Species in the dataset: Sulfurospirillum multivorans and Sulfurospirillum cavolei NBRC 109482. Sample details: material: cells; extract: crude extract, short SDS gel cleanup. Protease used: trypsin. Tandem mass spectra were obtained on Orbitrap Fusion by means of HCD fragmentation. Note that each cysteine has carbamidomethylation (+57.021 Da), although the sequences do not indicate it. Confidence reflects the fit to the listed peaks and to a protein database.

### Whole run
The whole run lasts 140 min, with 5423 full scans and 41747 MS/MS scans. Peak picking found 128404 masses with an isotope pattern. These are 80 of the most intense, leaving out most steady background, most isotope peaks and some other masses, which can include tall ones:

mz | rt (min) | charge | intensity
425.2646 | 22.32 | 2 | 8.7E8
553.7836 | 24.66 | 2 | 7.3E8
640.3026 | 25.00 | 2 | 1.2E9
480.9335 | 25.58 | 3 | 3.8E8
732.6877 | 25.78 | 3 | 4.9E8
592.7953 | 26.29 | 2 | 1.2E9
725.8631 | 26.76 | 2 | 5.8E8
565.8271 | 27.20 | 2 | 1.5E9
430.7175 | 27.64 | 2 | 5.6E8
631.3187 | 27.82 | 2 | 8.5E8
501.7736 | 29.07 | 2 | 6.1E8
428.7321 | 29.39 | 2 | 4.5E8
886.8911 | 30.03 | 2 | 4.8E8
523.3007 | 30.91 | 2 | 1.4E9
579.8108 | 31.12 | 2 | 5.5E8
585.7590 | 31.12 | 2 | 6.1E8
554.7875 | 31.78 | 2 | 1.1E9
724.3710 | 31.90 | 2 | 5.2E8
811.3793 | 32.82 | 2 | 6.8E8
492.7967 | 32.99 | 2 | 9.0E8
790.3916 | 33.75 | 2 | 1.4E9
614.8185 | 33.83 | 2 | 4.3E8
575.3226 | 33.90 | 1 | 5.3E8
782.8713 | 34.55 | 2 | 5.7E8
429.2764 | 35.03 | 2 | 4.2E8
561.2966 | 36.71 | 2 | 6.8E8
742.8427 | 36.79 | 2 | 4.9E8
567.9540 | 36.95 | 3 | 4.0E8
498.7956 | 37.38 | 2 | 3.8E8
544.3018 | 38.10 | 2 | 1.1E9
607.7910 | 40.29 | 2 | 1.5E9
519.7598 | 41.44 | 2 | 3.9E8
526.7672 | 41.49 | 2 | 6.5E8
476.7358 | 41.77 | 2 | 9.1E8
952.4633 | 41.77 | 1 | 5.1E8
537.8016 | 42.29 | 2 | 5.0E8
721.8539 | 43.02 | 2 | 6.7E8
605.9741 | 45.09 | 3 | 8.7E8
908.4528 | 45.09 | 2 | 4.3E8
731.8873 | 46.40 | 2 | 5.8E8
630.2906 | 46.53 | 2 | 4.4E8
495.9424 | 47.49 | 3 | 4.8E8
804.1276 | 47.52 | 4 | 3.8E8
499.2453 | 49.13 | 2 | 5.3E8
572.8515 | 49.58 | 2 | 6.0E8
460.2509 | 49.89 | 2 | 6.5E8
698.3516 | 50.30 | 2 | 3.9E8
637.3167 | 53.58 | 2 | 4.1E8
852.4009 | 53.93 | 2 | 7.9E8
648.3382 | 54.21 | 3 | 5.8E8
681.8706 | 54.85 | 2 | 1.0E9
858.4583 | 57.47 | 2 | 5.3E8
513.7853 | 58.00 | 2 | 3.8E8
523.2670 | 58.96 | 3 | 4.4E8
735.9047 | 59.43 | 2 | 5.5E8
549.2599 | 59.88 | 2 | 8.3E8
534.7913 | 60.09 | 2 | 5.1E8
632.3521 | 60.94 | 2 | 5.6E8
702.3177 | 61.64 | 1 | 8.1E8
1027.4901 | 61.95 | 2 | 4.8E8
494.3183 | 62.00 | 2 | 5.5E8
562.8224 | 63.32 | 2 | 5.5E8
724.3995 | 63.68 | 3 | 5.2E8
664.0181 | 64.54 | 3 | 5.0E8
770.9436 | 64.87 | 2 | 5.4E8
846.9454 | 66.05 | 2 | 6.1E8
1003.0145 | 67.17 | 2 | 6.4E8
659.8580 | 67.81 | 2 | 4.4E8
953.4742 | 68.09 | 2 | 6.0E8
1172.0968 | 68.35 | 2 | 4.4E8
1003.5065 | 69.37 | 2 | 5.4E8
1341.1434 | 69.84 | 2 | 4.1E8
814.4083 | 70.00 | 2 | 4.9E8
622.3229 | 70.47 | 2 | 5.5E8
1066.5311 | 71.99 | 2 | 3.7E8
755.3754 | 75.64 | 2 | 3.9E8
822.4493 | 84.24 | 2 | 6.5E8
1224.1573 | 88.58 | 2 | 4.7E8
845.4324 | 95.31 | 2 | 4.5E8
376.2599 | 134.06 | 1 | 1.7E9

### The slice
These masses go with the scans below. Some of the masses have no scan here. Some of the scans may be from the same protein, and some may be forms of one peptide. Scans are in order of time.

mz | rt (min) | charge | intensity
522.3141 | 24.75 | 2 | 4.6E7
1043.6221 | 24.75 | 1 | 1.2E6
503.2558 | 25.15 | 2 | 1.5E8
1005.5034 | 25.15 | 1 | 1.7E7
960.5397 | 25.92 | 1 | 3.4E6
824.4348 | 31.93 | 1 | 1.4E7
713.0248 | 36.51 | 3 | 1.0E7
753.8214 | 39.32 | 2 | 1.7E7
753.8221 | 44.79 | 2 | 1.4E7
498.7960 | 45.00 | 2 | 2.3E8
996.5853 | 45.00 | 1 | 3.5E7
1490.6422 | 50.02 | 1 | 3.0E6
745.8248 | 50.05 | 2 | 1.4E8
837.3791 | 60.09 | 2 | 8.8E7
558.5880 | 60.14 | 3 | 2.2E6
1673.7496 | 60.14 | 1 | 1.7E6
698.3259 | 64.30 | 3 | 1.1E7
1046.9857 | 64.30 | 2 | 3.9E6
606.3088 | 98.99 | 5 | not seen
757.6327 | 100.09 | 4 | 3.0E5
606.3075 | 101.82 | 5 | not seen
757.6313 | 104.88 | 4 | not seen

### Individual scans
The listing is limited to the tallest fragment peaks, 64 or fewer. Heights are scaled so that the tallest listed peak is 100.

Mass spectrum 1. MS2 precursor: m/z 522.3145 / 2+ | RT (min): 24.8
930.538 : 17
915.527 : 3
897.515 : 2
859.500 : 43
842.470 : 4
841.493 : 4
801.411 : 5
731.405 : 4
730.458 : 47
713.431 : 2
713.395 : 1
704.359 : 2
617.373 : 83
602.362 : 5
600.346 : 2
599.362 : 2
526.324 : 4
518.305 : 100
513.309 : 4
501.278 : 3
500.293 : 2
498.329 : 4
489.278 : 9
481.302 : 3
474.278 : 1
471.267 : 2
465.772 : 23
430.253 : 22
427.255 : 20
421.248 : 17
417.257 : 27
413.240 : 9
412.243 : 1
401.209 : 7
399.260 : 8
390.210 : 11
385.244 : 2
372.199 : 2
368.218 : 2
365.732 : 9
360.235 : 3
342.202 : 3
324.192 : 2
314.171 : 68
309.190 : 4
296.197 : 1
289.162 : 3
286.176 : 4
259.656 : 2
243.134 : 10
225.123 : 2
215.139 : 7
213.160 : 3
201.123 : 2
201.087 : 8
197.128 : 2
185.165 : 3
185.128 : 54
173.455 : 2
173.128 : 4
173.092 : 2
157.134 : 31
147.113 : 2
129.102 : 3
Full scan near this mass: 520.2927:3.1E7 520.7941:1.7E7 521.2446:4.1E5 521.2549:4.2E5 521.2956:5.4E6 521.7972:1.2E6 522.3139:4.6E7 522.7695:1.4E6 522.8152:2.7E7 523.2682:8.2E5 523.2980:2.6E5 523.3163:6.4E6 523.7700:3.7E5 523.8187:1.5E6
Possible peptides:
1. LAELVTGGRK | 0.99
Fragment assignments: 129.102 -> y1-18, 147.113 -> y1, 157.134 -> a2, 173.092 -> AE-28 internal, 173.128 -> VT-28 internal, 185.128 -> b2, 185.165 -> LV-28 internal, 201.087 -> AE internal, 201.123 -> VT internal, 213.160 -> LV internal, 215.139 -> EL-28 internal, 225.123 -> EL-18 internal, 243.134 -> EL internal, 259.656 -> y5^2, 286.176 -> a3, 309.190 -> y6^2, 314.171 -> b3, 324.192 -> ELV-18 internal, 342.202 -> ELV internal, 360.235 -> y3, 365.732 -> y7^2, 372.199 -> TGGR internal, 399.260 -> a4, 413.240 -> AELV internal, 417.257 -> y4, 421.248 -> y8-18^2, 427.255 -> b4, 430.253 -> y8^2, 465.772 -> y9^2, 498.329 -> a5, 500.293 -> y5-18, 501.278 -> y5-17, 513.309 -> prec-18^2, 518.305 -> y5, 526.324 -> b5, 599.362 -> y6-18, 600.346 -> y6-17, 617.373 -> y6, 713.431 -> y7-17, 730.458 -> y7, 841.493 -> y8-18, 842.470 -> y8-17, 859.500 -> y8, 897.515 -> b9, 930.538 -> y9

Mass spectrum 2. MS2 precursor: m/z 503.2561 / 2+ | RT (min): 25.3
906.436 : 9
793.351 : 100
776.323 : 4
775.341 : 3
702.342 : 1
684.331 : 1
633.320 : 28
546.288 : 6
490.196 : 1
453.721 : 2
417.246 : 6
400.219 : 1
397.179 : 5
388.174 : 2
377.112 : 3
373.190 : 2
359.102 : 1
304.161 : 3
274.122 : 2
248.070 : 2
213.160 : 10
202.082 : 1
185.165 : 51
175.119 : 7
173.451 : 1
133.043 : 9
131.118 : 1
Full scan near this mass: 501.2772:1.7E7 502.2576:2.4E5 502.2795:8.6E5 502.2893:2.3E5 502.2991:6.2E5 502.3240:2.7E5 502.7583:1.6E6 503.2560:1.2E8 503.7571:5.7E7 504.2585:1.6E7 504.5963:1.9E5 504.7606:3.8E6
Possible peptides:
1. VICSEIER | 0.99
Fragment assignments: 133.043 -> imm C(cam), 175.119 -> y1, 185.165 -> a2, 213.160 -> b2, 248.070 -> CS internal, 274.122 -> IC internal, 304.161 -> y2, 359.102 -> CSE-18 internal, 373.190 -> b3, 377.112 -> CSE internal, 388.174 -> y6-18^2, 397.179 -> y6^2, 400.219 -> y3-17, 417.246 -> y3, 453.721 -> y7^2, 490.196 -> ICSE internal, 546.288 -> y4, 633.320 -> y5, 684.331 -> b6-18, 702.342 -> b6, 775.341 -> y6-18, 776.323 -> y6-17, 793.351 -> y6, 906.436 -> y7

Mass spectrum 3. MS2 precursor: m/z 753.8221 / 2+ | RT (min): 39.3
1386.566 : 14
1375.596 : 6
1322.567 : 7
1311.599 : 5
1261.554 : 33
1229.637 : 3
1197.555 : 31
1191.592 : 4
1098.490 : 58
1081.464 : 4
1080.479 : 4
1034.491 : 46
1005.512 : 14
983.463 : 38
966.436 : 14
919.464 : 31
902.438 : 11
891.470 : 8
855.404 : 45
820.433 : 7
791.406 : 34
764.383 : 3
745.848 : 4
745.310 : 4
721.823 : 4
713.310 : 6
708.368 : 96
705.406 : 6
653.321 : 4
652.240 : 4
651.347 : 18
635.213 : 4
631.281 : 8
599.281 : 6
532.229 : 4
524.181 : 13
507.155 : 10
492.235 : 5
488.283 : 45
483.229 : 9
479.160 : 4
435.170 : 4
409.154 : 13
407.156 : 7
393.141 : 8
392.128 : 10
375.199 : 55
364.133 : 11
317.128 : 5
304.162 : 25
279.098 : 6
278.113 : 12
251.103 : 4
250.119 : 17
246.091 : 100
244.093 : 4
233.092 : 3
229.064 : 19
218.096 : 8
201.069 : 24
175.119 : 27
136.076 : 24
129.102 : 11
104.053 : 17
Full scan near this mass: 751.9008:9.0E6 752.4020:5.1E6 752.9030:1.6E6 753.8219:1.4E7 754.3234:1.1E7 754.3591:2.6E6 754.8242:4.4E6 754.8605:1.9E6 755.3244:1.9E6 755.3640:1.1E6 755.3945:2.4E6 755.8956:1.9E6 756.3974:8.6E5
Possible peptides:
1. MNYDQM(+15.99)GYLAER | 0.99
Fragment assignments: 104.053 -> imm M, 136.076 -> imm Y, 175.119 -> y1, 218.096 -> a2, 229.064 -> b2-17, 244.093 -> DQ internal, 246.091 -> b2, 250.119 -> NY-28 internal, 251.103 -> YD-28 internal, 278.113 -> NY internal, 279.098 -> YD internal, 304.162 -> y2, 375.199 -> y3, 392.128 -> b3-17, 393.141 -> NYD internal, 407.156 -> YDQ internal, 409.154 -> b3, 483.229 -> y8-18^2, 488.283 -> y4, 492.235 -> y8^2, 507.155 -> b4-17, 524.181 -> b4, 599.281 -> y10-64^2, 631.281 -> y10^2, 635.213 -> b5-17, 651.347 -> y5, 652.240 -> b5, 708.368 -> y6, 721.823 -> prec-64^2, 745.310 -> prec-17^2, 791.406 -> y7-64, 855.404 -> y7, 919.464 -> y8-64, 966.436 -> y8-17, 983.463 -> y8, 1034.491 -> y9-64, 1080.479 -> y9-18, 1081.464 -> y9-17, 1098.490 -> y9, 1197.555 -> y10-64, 1261.554 -> y10, 1311.599 -> y11-64, 1375.596 -> y11
Probably mixed in: MANWNADFTGRPK, 2+, precursor 754.36. Ions: 317.128 -> b3, 705.406 -> y6, 820.433 -> y7, 891.470 -> y8, 1005.512 -> y9, 1191.592 -> y10

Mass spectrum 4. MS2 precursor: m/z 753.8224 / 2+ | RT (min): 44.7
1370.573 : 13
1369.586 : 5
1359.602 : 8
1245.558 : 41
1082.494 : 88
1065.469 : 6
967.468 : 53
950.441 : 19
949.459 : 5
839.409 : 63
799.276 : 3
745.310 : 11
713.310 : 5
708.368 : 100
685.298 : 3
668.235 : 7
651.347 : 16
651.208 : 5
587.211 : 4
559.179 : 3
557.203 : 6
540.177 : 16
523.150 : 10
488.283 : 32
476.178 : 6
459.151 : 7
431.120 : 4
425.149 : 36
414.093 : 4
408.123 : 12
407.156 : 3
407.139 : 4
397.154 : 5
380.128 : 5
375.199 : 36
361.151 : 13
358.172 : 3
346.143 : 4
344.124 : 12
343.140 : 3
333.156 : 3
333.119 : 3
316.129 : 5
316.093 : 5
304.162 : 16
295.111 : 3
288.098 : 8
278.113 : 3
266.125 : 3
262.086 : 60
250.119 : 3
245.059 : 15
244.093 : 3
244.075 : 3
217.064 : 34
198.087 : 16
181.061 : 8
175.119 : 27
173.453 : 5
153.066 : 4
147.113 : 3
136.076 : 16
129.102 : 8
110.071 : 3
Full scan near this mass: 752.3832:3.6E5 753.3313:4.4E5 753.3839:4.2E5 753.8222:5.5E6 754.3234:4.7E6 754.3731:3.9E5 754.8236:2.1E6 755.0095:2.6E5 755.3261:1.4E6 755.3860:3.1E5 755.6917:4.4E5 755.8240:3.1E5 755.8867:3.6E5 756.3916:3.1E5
Same precursor as scan 3, but 5 min later. A modification may sit on another residue here, which would move the fragments between the two sites. Shared peaks include scan 3's y1, y2, y3, y4, y5 and y6.
Possible peptides:
1. M(+15.99)NYDQMGYLAER | 0.99
Fragment assignments: 136.076 -> imm Y, 175.119 -> y1, 198.087 -> b2-64, 244.075 -> b2-18, 244.093 -> DQ internal, 245.059 -> b2-17, 250.119 -> NY-28 internal, 262.086 -> b2, 278.113 -> NY internal, 304.162 -> y2, 358.172 -> y3-17, 361.151 -> b3-64, 375.199 -> y3, 397.154 -> a3, 407.139 -> b3-18, 407.156 -> YDQ internal, 408.123 -> b3-17, 425.149 -> b3, 476.178 -> b4-64, 488.283 -> y4, 523.150 -> b4-17, 540.177 -> b4, 651.208 -> b5-17, 651.347 -> y5, 668.235 -> b5, 708.368 -> y6, 745.310 -> prec-17^2, 799.276 -> b6, 839.409 -> y7, 949.459 -> y8-18, 950.441 -> y8-17, 967.468 -> y8, 1065.469 -> y9-17, 1082.494 -> y9, 1245.558 -> y10, 1359.602 -> y11

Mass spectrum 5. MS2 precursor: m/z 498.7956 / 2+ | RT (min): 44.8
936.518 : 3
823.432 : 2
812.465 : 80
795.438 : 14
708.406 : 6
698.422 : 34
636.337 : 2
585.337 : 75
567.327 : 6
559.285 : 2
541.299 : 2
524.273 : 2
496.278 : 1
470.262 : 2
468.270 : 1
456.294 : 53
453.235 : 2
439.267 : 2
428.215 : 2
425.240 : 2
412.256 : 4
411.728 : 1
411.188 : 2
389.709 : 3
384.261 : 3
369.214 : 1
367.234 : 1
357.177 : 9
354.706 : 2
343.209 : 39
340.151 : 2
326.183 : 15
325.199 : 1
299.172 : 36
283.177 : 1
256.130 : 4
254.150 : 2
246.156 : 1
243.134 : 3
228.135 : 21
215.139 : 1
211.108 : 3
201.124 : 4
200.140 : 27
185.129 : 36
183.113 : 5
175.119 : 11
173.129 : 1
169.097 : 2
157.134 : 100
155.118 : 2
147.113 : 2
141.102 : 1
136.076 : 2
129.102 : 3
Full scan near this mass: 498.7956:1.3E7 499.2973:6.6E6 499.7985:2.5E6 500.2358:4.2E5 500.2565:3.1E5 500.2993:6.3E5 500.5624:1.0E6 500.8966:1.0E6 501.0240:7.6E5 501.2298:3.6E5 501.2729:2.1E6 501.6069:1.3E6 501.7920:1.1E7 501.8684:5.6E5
Possible peptides:
1. AINLEIPAR | 0.99
Fragment assignments: 141.102 -> PA-28 internal, 157.134 -> a2, 169.097 -> PA internal, 175.119 -> y1, 185.129 -> b2, 200.140 -> IN-28 internal, 215.139 -> LE-28 internal, 228.135 -> IN internal, 243.134 -> LE internal, 246.156 -> y2, 299.172 -> b3, 325.199 -> y3-18, 326.183 -> y3-17, 343.209 -> y3, 357.177 -> NLE internal, 384.261 -> a4, 412.256 -> b4, 439.267 -> y4-17, 456.294 -> y4, 470.262 -> INLE internal, 524.273 -> b5-17, 541.299 -> b5, 567.327 -> y5-18, 585.337 -> y5, 698.422 -> y6, 795.438 -> y7-17, 812.465 -> y7

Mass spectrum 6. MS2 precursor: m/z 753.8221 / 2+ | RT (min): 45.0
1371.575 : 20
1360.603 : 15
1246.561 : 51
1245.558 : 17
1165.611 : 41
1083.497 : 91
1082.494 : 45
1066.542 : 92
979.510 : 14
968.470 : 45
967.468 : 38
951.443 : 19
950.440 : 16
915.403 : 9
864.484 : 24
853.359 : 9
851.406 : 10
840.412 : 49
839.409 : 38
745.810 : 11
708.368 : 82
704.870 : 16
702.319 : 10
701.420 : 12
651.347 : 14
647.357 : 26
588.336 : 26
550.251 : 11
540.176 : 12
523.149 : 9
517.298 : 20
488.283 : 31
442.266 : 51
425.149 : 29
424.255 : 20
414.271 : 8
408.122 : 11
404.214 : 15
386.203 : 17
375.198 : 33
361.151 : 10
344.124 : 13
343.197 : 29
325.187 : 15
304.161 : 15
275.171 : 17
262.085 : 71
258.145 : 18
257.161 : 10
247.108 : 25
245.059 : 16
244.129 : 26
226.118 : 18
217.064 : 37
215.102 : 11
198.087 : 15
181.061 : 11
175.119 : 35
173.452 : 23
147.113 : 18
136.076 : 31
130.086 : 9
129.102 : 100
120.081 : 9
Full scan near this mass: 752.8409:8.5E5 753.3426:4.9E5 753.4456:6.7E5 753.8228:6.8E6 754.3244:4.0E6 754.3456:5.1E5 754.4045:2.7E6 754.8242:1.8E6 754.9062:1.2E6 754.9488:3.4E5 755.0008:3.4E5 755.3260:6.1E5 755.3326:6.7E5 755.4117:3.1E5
Same precursor as scan 3, but 6 min later. A modification may sit on another residue here, which would move the fragments between the two sites. The peaks in common include scan 3's y1, y2, y3, y4, y5 and y6.
Possible peptides:
1. M(+15.99)NYDQMGYLAER | 0.99
Fragment assignments: 136.076 -> imm Y, 175.119 -> y1, 198.087 -> b2-64, 245.059 -> b2-17, 262.085 -> b2, 304.161 -> y2, 361.151 -> b3-64, 375.198 -> y3, 408.122 -> b3-17, 425.149 -> b3, 488.283 -> y4, 523.149 -> b4-17, 540.176 -> b4, 651.347 -> y5, 708.368 -> y6, 839.409 -> y7, 950.440 -> y8-17, 951.443 -> y8-17 isotope, 967.468 -> y8, 968.470 -> y8 isotope, 1082.494 -> y9, 1245.558 -> y10

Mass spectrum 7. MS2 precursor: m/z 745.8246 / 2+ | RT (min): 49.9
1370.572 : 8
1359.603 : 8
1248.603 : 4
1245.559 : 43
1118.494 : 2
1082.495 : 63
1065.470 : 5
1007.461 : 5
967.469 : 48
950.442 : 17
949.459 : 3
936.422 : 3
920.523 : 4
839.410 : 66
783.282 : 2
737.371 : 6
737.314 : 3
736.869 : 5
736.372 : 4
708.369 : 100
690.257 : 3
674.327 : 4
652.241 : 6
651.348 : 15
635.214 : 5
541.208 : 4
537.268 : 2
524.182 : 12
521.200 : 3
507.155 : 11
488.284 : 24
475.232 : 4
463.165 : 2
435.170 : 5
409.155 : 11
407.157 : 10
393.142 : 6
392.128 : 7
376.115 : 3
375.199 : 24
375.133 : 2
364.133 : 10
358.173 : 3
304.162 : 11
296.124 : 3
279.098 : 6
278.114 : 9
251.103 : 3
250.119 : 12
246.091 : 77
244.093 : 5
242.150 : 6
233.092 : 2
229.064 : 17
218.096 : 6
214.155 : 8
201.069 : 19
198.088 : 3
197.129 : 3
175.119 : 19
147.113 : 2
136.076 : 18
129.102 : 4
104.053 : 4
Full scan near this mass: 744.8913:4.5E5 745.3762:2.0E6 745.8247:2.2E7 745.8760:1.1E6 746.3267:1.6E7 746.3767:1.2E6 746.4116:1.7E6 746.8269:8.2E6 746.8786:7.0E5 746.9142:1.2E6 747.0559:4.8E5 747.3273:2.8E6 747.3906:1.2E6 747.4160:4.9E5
Relative to scan 3, this peptide measures about 15.99 Da lighter. Shared peaks include scan 3's b4, b5, y1, y2, y3, y4, y5 and y6. Moved by the same mass: scan 3's y7 to 839.410, y8 to 967.469, y9 to 1082.495, y10 to 1245.559, y11 to 1359.603.
Possible peptides:
1. MNYDQMGYLAER | 0.99
Fragment assignments: 104.053 -> imm M, 136.076 -> imm Y, 175.119 -> y1, 218.096 -> a2, 229.064 -> b2-17, 244.093 -> DQ internal, 246.091 -> b2, 250.119 -> NY-28 internal, 251.103 -> YD-28 internal, 278.114 -> NY internal, 279.098 -> YD internal, 304.162 -> y2, 358.173 -> y3-17, 375.133 -> DQM internal, 375.199 -> y3, 392.128 -> b3-17, 393.142 -> NYD internal, 407.157 -> YDQ internal, 409.155 -> b3, 475.232 -> y8-18^2, 488.284 -> y4, 507.155 -> b4-17, 521.200 -> NYDQ internal, 524.182 -> b4, 635.214 -> b5-17, 651.348 -> y5, 652.241 -> b5, 708.369 -> y6, 737.314 -> prec-17^2, 783.282 -> b6, 839.410 -> y7, 949.459 -> y8-18, 950.442 -> y8-17, 967.469 -> y8, 1065.470 -> y9-17, 1082.495 -> y9, 1245.559 -> y10, 1359.603 -> y11

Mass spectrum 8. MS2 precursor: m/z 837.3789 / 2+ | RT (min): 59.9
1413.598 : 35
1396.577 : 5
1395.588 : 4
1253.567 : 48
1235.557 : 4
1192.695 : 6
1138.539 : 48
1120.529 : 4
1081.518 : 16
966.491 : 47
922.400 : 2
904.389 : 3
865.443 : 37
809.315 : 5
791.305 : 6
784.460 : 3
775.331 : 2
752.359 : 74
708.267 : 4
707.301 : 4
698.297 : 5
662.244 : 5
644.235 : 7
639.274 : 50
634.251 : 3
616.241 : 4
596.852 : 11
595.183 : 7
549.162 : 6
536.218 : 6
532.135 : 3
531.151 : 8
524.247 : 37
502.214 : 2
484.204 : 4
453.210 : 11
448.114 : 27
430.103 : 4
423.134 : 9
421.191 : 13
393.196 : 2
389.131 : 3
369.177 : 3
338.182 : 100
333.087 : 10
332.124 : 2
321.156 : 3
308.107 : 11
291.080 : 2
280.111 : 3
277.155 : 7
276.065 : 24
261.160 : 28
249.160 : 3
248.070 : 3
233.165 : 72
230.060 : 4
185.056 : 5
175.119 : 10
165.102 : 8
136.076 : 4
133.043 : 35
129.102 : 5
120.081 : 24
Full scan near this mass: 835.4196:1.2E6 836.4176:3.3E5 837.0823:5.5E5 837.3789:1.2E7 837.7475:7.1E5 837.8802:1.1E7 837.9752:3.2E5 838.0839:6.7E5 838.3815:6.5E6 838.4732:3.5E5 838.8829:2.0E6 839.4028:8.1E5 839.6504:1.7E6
Possible peptides:
1. LFCDGDTIIDADYR | 0.99
Fragment assignments: 120.081 -> imm F, 133.043 -> imm C(cam), 136.076 -> imm Y, 175.119 -> y1, 233.165 -> a2, 248.070 -> CD-28 internal, 261.160 -> b2, 276.065 -> CD internal, 280.111 -> FC-28 internal, 308.107 -> FC internal, 321.156 -> y2-17, 333.087 -> CDG internal, 338.182 -> y2, 389.131 -> DGDT internal, 393.196 -> a3, 421.191 -> b3, 423.134 -> FCD internal, 448.114 -> CDGD internal, 453.210 -> y3, 524.247 -> y4, 536.218 -> b4, 639.274 -> y5, 698.297 -> y12-18^2, 707.301 -> y12^2, 708.267 -> b6, 752.359 -> y6, 791.305 -> b7-18, 809.315 -> b7, 865.443 -> y7, 904.389 -> b8-18, 922.400 -> b8, 966.491 -> y8, 1081.518 -> y9, 1120.529 -> y10-18, 1138.539 -> y10, 1235.557 -> y11-18, 1253.567 -> y11, 1395.588 -> y12-18, 1396.577 -> y12-17, 1413.598 -> y12

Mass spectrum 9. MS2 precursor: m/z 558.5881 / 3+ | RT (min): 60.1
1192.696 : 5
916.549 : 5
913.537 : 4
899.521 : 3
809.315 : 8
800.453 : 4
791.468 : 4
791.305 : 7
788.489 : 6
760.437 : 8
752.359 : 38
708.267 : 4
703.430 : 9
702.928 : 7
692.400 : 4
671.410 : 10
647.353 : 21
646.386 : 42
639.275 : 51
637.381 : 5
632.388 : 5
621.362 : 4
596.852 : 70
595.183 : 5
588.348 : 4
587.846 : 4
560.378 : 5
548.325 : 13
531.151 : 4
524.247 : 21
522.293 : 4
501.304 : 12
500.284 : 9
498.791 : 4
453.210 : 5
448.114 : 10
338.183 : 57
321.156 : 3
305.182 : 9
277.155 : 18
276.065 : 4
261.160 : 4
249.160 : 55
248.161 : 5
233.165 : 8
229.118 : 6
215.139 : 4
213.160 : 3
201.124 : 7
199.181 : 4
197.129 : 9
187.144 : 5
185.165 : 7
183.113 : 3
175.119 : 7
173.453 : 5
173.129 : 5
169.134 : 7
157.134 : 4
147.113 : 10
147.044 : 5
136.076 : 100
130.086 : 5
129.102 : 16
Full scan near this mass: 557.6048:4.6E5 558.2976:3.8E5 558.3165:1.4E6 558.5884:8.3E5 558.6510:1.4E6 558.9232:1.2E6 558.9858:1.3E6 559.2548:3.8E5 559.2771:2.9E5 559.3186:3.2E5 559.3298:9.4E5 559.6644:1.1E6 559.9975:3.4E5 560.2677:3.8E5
Same neutral mass as scan 8, at another charge and at about the same time. Shared peaks include scan 8's b6, b7, y1, y2, y3, y4, y5 and y6.
Possible peptides:
1. LFCDGDTIIDADYR | 0.99
Fragment assignments: 136.076 -> imm Y, 175.119 -> y1, 233.165 -> a2, 261.160 -> b2, 321.156 -> y2-17, 338.183 -> y2, 448.114 -> CDGD internal, 453.210 -> y3, 524.247 -> y4, 639.275 -> y5, 708.267 -> b6, 752.359 -> y6, 791.305 -> b7-18, 809.315 -> b7

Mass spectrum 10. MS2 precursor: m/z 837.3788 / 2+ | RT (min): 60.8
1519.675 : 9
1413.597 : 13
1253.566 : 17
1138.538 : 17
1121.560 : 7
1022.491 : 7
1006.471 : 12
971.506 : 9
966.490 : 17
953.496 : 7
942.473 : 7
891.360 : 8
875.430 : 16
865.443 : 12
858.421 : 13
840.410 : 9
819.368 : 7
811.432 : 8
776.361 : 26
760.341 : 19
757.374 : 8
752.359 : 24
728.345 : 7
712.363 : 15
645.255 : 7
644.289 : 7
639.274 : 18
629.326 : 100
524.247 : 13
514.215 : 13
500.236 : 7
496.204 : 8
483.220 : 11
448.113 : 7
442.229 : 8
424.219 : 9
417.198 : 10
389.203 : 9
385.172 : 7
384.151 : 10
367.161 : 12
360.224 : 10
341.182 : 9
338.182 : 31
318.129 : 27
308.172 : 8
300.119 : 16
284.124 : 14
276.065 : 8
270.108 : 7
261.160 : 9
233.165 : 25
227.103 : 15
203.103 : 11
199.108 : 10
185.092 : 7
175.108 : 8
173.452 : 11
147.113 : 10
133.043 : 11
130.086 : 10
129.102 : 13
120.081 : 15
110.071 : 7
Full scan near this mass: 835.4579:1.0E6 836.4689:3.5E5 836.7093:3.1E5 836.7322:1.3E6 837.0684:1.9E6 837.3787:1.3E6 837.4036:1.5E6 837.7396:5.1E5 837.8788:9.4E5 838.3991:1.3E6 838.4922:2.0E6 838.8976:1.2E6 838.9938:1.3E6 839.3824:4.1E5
Same precursor as scan 8. Recurring here: that scan's y4, y5, y6, y7, y8, y10, y11 and y12.
Possible peptides:
1. LFCDGDTIIDADYR | 0.99
Fragment assignments: 120.081 -> imm F, 133.043 -> imm C(cam), 233.165 -> a2, 261.160 -> b2, 338.182 -> y2, 424.219 -> y7-18^2, 448.113 -> CDGD internal, 524.247 -> y4, 639.274 -> y5, 752.359 -> y6, 865.443 -> y7, 966.490 -> y8, 1138.538 -> y10, 1253.566 -> y11, 1413.597 -> y12
Probably mixed in: TTDVTGSITLPEGTEM(+15.99)VMPGDNVK, 3+, precursor 836.73. Ions: 147.113 -> y1, 203.103 -> b2, 318.129 -> b3, 360.224 -> y3, 417.198 -> b4, 629.326 -> y6, 1006.471 -> y9, 1519.675 -> y14

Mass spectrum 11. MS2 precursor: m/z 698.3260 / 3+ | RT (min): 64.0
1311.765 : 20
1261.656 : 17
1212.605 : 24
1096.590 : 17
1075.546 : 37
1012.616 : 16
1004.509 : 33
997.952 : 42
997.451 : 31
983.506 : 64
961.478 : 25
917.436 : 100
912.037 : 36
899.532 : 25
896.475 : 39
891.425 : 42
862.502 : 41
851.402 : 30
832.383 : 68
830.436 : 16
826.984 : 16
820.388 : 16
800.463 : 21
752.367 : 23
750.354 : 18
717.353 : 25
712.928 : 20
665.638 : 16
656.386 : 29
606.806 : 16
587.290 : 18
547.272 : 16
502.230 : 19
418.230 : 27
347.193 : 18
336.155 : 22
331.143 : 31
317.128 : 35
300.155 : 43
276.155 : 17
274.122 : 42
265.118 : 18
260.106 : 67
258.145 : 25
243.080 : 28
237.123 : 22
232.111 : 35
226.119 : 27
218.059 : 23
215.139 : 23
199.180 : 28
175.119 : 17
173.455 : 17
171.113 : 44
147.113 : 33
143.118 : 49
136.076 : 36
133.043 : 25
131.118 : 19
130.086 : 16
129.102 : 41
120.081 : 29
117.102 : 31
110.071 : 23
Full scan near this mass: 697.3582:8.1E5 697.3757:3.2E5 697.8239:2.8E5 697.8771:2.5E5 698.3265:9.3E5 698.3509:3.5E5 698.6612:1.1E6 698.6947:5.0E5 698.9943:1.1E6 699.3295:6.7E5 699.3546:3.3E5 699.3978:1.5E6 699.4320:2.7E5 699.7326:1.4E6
Possible peptides:
1. VCGICGYAHAIACIEAAEK | 0.99
Fragment assignments: 110.071 -> imm H, 129.102 -> y1-18, 130.086 -> y1-17, 133.043 -> imm C(cam), 136.076 -> imm Y, 147.113 -> y1, 232.111 -> a2, 258.145 -> y2-18, 260.106 -> b2, 276.155 -> y2, 317.128 -> b3, 331.143 -> CGI internal, 347.193 -> y3, 418.230 -> y4, 547.272 -> y5, 606.806 -> y11^2, 752.367 -> y14^2, 820.388 -> y7, 832.383 -> y15^2, 891.425 -> y8, 917.436 -> y17^2, 997.451 -> y18^2, 997.952 -> y18^2 isotope, 1004.509 -> y9, 1075.546 -> y10, 1212.605 -> y11

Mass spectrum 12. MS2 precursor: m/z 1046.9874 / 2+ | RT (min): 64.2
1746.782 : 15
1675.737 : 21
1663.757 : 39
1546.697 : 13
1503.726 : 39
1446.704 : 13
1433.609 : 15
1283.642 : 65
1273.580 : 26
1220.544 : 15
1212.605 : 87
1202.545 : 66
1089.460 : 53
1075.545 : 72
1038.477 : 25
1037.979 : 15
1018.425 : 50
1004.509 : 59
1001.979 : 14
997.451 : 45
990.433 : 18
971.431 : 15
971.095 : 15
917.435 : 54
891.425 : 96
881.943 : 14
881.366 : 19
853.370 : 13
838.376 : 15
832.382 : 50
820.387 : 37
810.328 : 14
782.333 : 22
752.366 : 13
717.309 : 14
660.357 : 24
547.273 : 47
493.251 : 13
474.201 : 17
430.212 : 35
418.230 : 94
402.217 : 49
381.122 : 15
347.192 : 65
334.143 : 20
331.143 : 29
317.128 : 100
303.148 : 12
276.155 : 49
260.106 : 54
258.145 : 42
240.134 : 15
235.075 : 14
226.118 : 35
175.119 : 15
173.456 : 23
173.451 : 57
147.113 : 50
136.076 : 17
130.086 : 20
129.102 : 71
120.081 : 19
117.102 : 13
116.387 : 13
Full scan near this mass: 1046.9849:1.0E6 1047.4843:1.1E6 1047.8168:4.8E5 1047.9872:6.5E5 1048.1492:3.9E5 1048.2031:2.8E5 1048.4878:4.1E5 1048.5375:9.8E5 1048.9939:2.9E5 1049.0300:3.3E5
The same neutral mass as scan 11, at another charge and at about the same time. Recurring here: that scan's y8, y9, y10, y11, y14^2, y15^2, y17^2 and y18^2.
Possible peptides:
1. VCGICGYAHAIACIEAAEK | 0.99
Fragment assignments: 129.102 -> y1-18, 130.086 -> y1-17, 136.076 -> imm Y, 147.113 -> y1, 258.145 -> y2-18, 260.106 -> b2, 276.155 -> y2, 317.128 -> b3, 331.143 -> CGI internal, 347.192 -> y3, 381.122 -> CGY internal, 402.217 -> a4, 418.230 -> y4, 430.212 -> b4, 474.201 -> ACIE internal, 547.273 -> y5, 660.357 -> y6, 717.309 -> b13^2, 752.366 -> y14^2, 782.333 -> a7, 810.328 -> b7, 820.387 -> y7, 832.382 -> y15^2, 838.376 -> b15^2, 853.370 -> a8, 881.366 -> b8, 891.425 -> y8, 917.435 -> y17^2, 990.433 -> a9, 997.451 -> y18^2, 1004.509 -> y9, 1018.425 -> b9, 1037.979 -> prec-18^2, 1038.477 -> prec-17^2, 1075.545 -> y10, 1089.460 -> b10, 1202.545 -> b11, 1212.605 -> y11, 1273.580 -> b12, 1283.642 -> y12, 1433.609 -> b13, 1446.704 -> y13, 1503.726 -> y14, 1546.697 -> b14, 1663.757 -> y15, 1675.737 -> b15, 1746.782 -> b16

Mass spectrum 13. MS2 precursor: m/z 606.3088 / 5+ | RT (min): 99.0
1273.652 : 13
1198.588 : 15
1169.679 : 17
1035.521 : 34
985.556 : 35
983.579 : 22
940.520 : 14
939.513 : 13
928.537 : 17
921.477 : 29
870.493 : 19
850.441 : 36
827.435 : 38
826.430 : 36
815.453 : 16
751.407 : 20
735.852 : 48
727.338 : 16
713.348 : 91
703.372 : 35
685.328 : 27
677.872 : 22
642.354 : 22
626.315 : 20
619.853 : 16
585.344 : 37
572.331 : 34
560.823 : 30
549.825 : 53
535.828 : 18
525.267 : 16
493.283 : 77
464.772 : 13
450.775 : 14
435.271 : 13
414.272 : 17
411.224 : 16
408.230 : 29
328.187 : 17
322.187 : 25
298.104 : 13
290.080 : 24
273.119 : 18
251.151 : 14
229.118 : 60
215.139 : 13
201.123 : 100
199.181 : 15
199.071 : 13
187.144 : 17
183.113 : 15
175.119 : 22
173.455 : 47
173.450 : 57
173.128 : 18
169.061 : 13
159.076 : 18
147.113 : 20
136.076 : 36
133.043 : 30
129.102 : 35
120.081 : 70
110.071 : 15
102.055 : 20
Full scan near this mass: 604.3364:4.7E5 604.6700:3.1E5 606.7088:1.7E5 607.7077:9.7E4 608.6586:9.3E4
Possible peptides:
1. LHSHLLNIGLACEVTGNYNAFMHIFR | 0.99
Fragment assignments: 102.055 -> imm E, 110.071 -> imm H, 120.081 -> imm F, 133.043 -> imm C(cam), 136.076 -> imm Y, 159.076 -> TG internal, 173.128 -> VT-28 internal, 175.119 -> y1, 183.113 -> VT-18 internal, 201.123 -> VT internal, 229.118 -> b4-18^2, 251.151 -> b2, 273.119 -> TGN internal, 290.080 -> CE internal, 322.187 -> y2, 408.230 -> b7^2, 435.271 -> y3, 464.772 -> b8^2, 493.283 -> b9^2, 549.825 -> b10^2, 572.331 -> y4, 585.344 -> b11^2, 685.328 -> y11^2, 703.372 -> y5, 727.338 -> y12-17^2, 735.852 -> y12^2, 815.453 -> b7, 850.441 -> y6, 921.477 -> y7, 928.537 -> b8, 985.556 -> b9, 1035.521 -> y8, 1169.679 -> b11, 1198.588 -> y9
Probably mixed in: DLVTLGFEIISTGGTYK, 3+, precursor 605.33. Ions: 147.113 -> y1, 328.187 -> b3, 411.224 -> y3, 525.267 -> y5, 626.315 -> y6, 713.348 -> y7, 826.430 -> y8, 939.513 -> y9

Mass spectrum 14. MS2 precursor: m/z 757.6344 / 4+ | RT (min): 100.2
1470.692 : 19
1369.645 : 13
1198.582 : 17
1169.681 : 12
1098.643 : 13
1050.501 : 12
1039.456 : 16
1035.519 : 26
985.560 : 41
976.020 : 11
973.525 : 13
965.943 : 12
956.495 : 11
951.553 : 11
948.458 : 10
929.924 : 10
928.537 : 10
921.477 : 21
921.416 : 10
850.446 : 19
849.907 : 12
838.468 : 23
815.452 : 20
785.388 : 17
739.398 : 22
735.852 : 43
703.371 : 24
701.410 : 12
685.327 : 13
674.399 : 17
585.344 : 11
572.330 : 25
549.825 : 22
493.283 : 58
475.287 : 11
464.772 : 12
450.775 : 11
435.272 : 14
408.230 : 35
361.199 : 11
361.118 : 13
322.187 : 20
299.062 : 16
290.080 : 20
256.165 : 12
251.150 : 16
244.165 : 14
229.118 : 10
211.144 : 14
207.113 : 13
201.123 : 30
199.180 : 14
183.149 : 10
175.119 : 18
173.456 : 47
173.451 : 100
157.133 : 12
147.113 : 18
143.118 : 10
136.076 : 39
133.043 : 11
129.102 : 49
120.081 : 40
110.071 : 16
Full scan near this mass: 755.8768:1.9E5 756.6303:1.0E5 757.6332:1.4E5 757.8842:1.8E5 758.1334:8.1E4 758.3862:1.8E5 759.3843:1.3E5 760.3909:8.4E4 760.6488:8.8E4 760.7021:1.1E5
The same neutral mass as scan 13, at another charge. Shared peaks include scan 13's y4, y5, y6, y7, y8, y9, y11^2 and y12^2.
Possible peptides:
1. LHSHLLNIGLACEVTGNYNAFMHIFR | 0.99
Fragment assignments: 110.071 -> imm H, 120.081 -> imm F, 133.043 -> imm C(cam), 136.076 -> imm Y, 175.119 -> y1, 201.123 -> VT internal, 229.118 -> b4-18^2, 251.150 -> b2, 290.080 -> CE internal, 322.187 -> y2, 361.118 -> ACE internal, 408.230 -> b7^2, 435.272 -> y3, 464.772 -> b8^2, 493.283 -> b9^2, 549.825 -> b10^2, 572.330 -> y4, 585.344 -> b11^2, 685.327 -> y11^2, 701.410 -> b6, 703.371 -> y5, 735.852 -> y12^2, 785.388 -> y13^2, 815.452 -> b7, 849.907 -> y14^2, 850.446 -> y6, 921.416 -> y15-17^2, 921.477 -> y7, 928.537 -> b8, 929.924 -> y15^2, 985.560 -> b9, 1035.519 -> y8, 1050.501 -> y18^2, 1098.643 -> b10, 1169.681 -> b11, 1198.582 -> y9, 1369.645 -> y11, 1470.692 -> y12

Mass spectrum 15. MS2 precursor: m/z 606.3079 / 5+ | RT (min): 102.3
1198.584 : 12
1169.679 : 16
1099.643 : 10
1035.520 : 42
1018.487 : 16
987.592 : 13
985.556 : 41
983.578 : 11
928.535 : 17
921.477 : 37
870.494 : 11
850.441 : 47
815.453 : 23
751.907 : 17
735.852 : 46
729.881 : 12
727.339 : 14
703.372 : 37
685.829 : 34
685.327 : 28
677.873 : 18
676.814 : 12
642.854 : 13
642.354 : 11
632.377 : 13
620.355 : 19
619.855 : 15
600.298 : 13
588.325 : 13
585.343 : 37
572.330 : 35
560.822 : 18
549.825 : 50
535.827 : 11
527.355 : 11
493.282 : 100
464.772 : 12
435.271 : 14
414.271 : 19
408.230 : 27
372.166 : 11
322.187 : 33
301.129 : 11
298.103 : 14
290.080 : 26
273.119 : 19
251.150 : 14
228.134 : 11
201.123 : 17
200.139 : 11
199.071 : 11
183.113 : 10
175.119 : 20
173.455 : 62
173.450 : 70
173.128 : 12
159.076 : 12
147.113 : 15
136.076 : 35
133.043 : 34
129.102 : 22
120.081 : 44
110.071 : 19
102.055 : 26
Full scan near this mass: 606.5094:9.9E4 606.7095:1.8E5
The same precursor as scan 13, but 3 min later. The peaks in common include scan 13's y4, y5, y6, y7, y8, y9, y11^2 and y12^2.
Possible peptides:
1. LHSHLLNIGLACEVTGNYNAFMHIFR | 0.99
Fragment assignments: 102.055 -> imm E, 110.071 -> imm H, 120.081 -> imm F, 133.043 -> imm C(cam), 136.076 -> imm Y, 159.076 -> TG internal, 173.128 -> VT-28 internal, 175.119 -> y1, 183.113 -> VT-18 internal, 200.139 -> LN-28 internal, 201.123 -> VT internal, 228.134 -> LN internal, 251.150 -> b2, 273.119 -> TGN internal, 290.080 -> CE internal, 322.187 -> y2, 408.230 -> b7^2, 435.271 -> y3, 464.772 -> b8^2, 493.282 -> b9^2, 549.825 -> b10^2, 572.330 -> y4, 585.343 -> b11^2, 588.325 -> b5, 676.814 -> y11-17^2, 685.327 -> y11^2, 685.829 -> y11^2 isotope, 703.372 -> y5, 727.339 -> y12-17^2, 729.881 -> b13^2, 735.852 -> y12^2, 815.453 -> b7, 850.441 -> y6, 921.477 -> y7, 928.535 -> b8, 985.556 -> b9, 1018.487 -> y8-17, 1035.520 -> y8, 1169.679 -> b11, 1198.584 -> y9

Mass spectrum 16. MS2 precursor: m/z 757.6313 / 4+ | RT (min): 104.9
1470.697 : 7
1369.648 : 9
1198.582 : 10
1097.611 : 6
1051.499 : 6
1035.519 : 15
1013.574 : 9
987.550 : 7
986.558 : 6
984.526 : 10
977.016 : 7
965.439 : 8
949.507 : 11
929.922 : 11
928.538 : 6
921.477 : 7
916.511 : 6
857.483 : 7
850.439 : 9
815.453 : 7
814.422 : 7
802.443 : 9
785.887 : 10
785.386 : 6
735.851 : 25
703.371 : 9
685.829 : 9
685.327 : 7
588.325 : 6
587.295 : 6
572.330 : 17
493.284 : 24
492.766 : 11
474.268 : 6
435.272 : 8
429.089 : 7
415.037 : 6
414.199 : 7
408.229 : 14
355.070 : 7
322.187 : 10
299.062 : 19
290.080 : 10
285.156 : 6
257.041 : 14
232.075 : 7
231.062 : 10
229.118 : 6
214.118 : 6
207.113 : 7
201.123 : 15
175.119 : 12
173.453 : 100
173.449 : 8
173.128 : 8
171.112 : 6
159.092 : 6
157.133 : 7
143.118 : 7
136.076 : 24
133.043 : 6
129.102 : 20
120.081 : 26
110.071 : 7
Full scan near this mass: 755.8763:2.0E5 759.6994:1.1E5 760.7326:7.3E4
The same neutral mass as scan 15, in a different charge state, but 3 min later. Recurring here: scan 15's y4, y5, y6, y7, y8, y9, y11^2 and y12^2.
Possible peptides:
1. LHSHLLNIGLACEVTGNYNAFMHIFR | 0.99
Fragment assignments: 110.071 -> imm H, 120.081 -> imm F, 133.043 -> imm C(cam), 136.076 -> imm Y, 143.118 -> IG-28 internal, 171.112 -> IG internal, 173.128 -> VT-28 internal, 175.119 -> y1, 201.123 -> VT internal, 229.118 -> b4-18^2, 232.075 -> AC internal, 285.156 -> NIG internal, 290.080 -> CE internal, 322.187 -> y2, 408.229 -> b7^2, 435.272 -> y3, 493.284 -> b9^2, 572.330 -> y4, 588.325 -> b5, 685.327 -> y11^2, 685.829 -> y11^2 isotope, 703.371 -> y5, 735.851 -> y12^2, 785.386 -> y13^2, 785.887 -> y13^2 isotope, 815.453 -> b7, 850.439 -> y6, 921.477 -> y7, 928.538 -> b8, 929.922 -> y15^2, 965.439 -> y16^2, 1035.519 -> y8, 1198.582 -> y9, 1369.648 -> y11, 1470.697 -> y12

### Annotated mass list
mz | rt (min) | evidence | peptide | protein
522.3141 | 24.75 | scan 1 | LAELVTGGRK | hyfG
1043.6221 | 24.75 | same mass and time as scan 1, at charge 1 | LAELVTGGRK | hyfG
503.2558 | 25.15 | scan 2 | VICSEIER | hyfG
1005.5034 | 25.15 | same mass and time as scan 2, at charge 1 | VICSEIER | hyfG
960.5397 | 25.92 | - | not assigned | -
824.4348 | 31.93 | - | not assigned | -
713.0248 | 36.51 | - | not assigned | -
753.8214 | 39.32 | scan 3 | MNYDQM(+15.99)GYLAER | hyfG
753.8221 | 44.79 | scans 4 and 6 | M(+15.99)NYDQMGYLAER | hyfG
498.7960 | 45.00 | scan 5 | AINLEIPAR | hyfG
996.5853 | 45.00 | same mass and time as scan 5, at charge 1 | AINLEIPAR | hyfG
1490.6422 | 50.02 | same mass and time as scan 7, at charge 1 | MNYDQMGYLAER | hyfG
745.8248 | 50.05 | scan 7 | MNYDQMGYLAER | hyfG
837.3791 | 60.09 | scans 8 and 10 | LFCDGDTIIDADYR | hyfG
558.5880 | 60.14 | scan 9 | LFCDGDTIIDADYR | hyfG
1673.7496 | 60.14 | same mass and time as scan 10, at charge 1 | LFCDGDTIIDADYR | hyfG
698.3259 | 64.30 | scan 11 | VCGICGYAHAIACIEAAEK | hyfG
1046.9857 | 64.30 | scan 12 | VCGICGYAHAIACIEAAEK | hyfG
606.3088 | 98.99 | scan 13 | LHSHLLNIGLACEVTGNYNAFMHIFR | hyfG
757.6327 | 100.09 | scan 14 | LHSHLLNIGLACEVTGNYNAFMHIFR | hyfG
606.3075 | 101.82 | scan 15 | LHSHLLNIGLACEVTGNYNAFMHIFR | hyfG
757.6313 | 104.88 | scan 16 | LHSHLLNIGLACEVTGNYNAFMHIFR | hyfG

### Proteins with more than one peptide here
- Scans 1, 2, 3, 4, 5, 6, 7, 8, 9, 10, 11, 12, 13, 14, 15 and 16: 7 peptides of Hydrogenase-4 component G, large subunit (hyfG, A0AA86ANG5). These scans cover residues 205-218, 234-273, 279-312 and 320-329 of its 579 residues.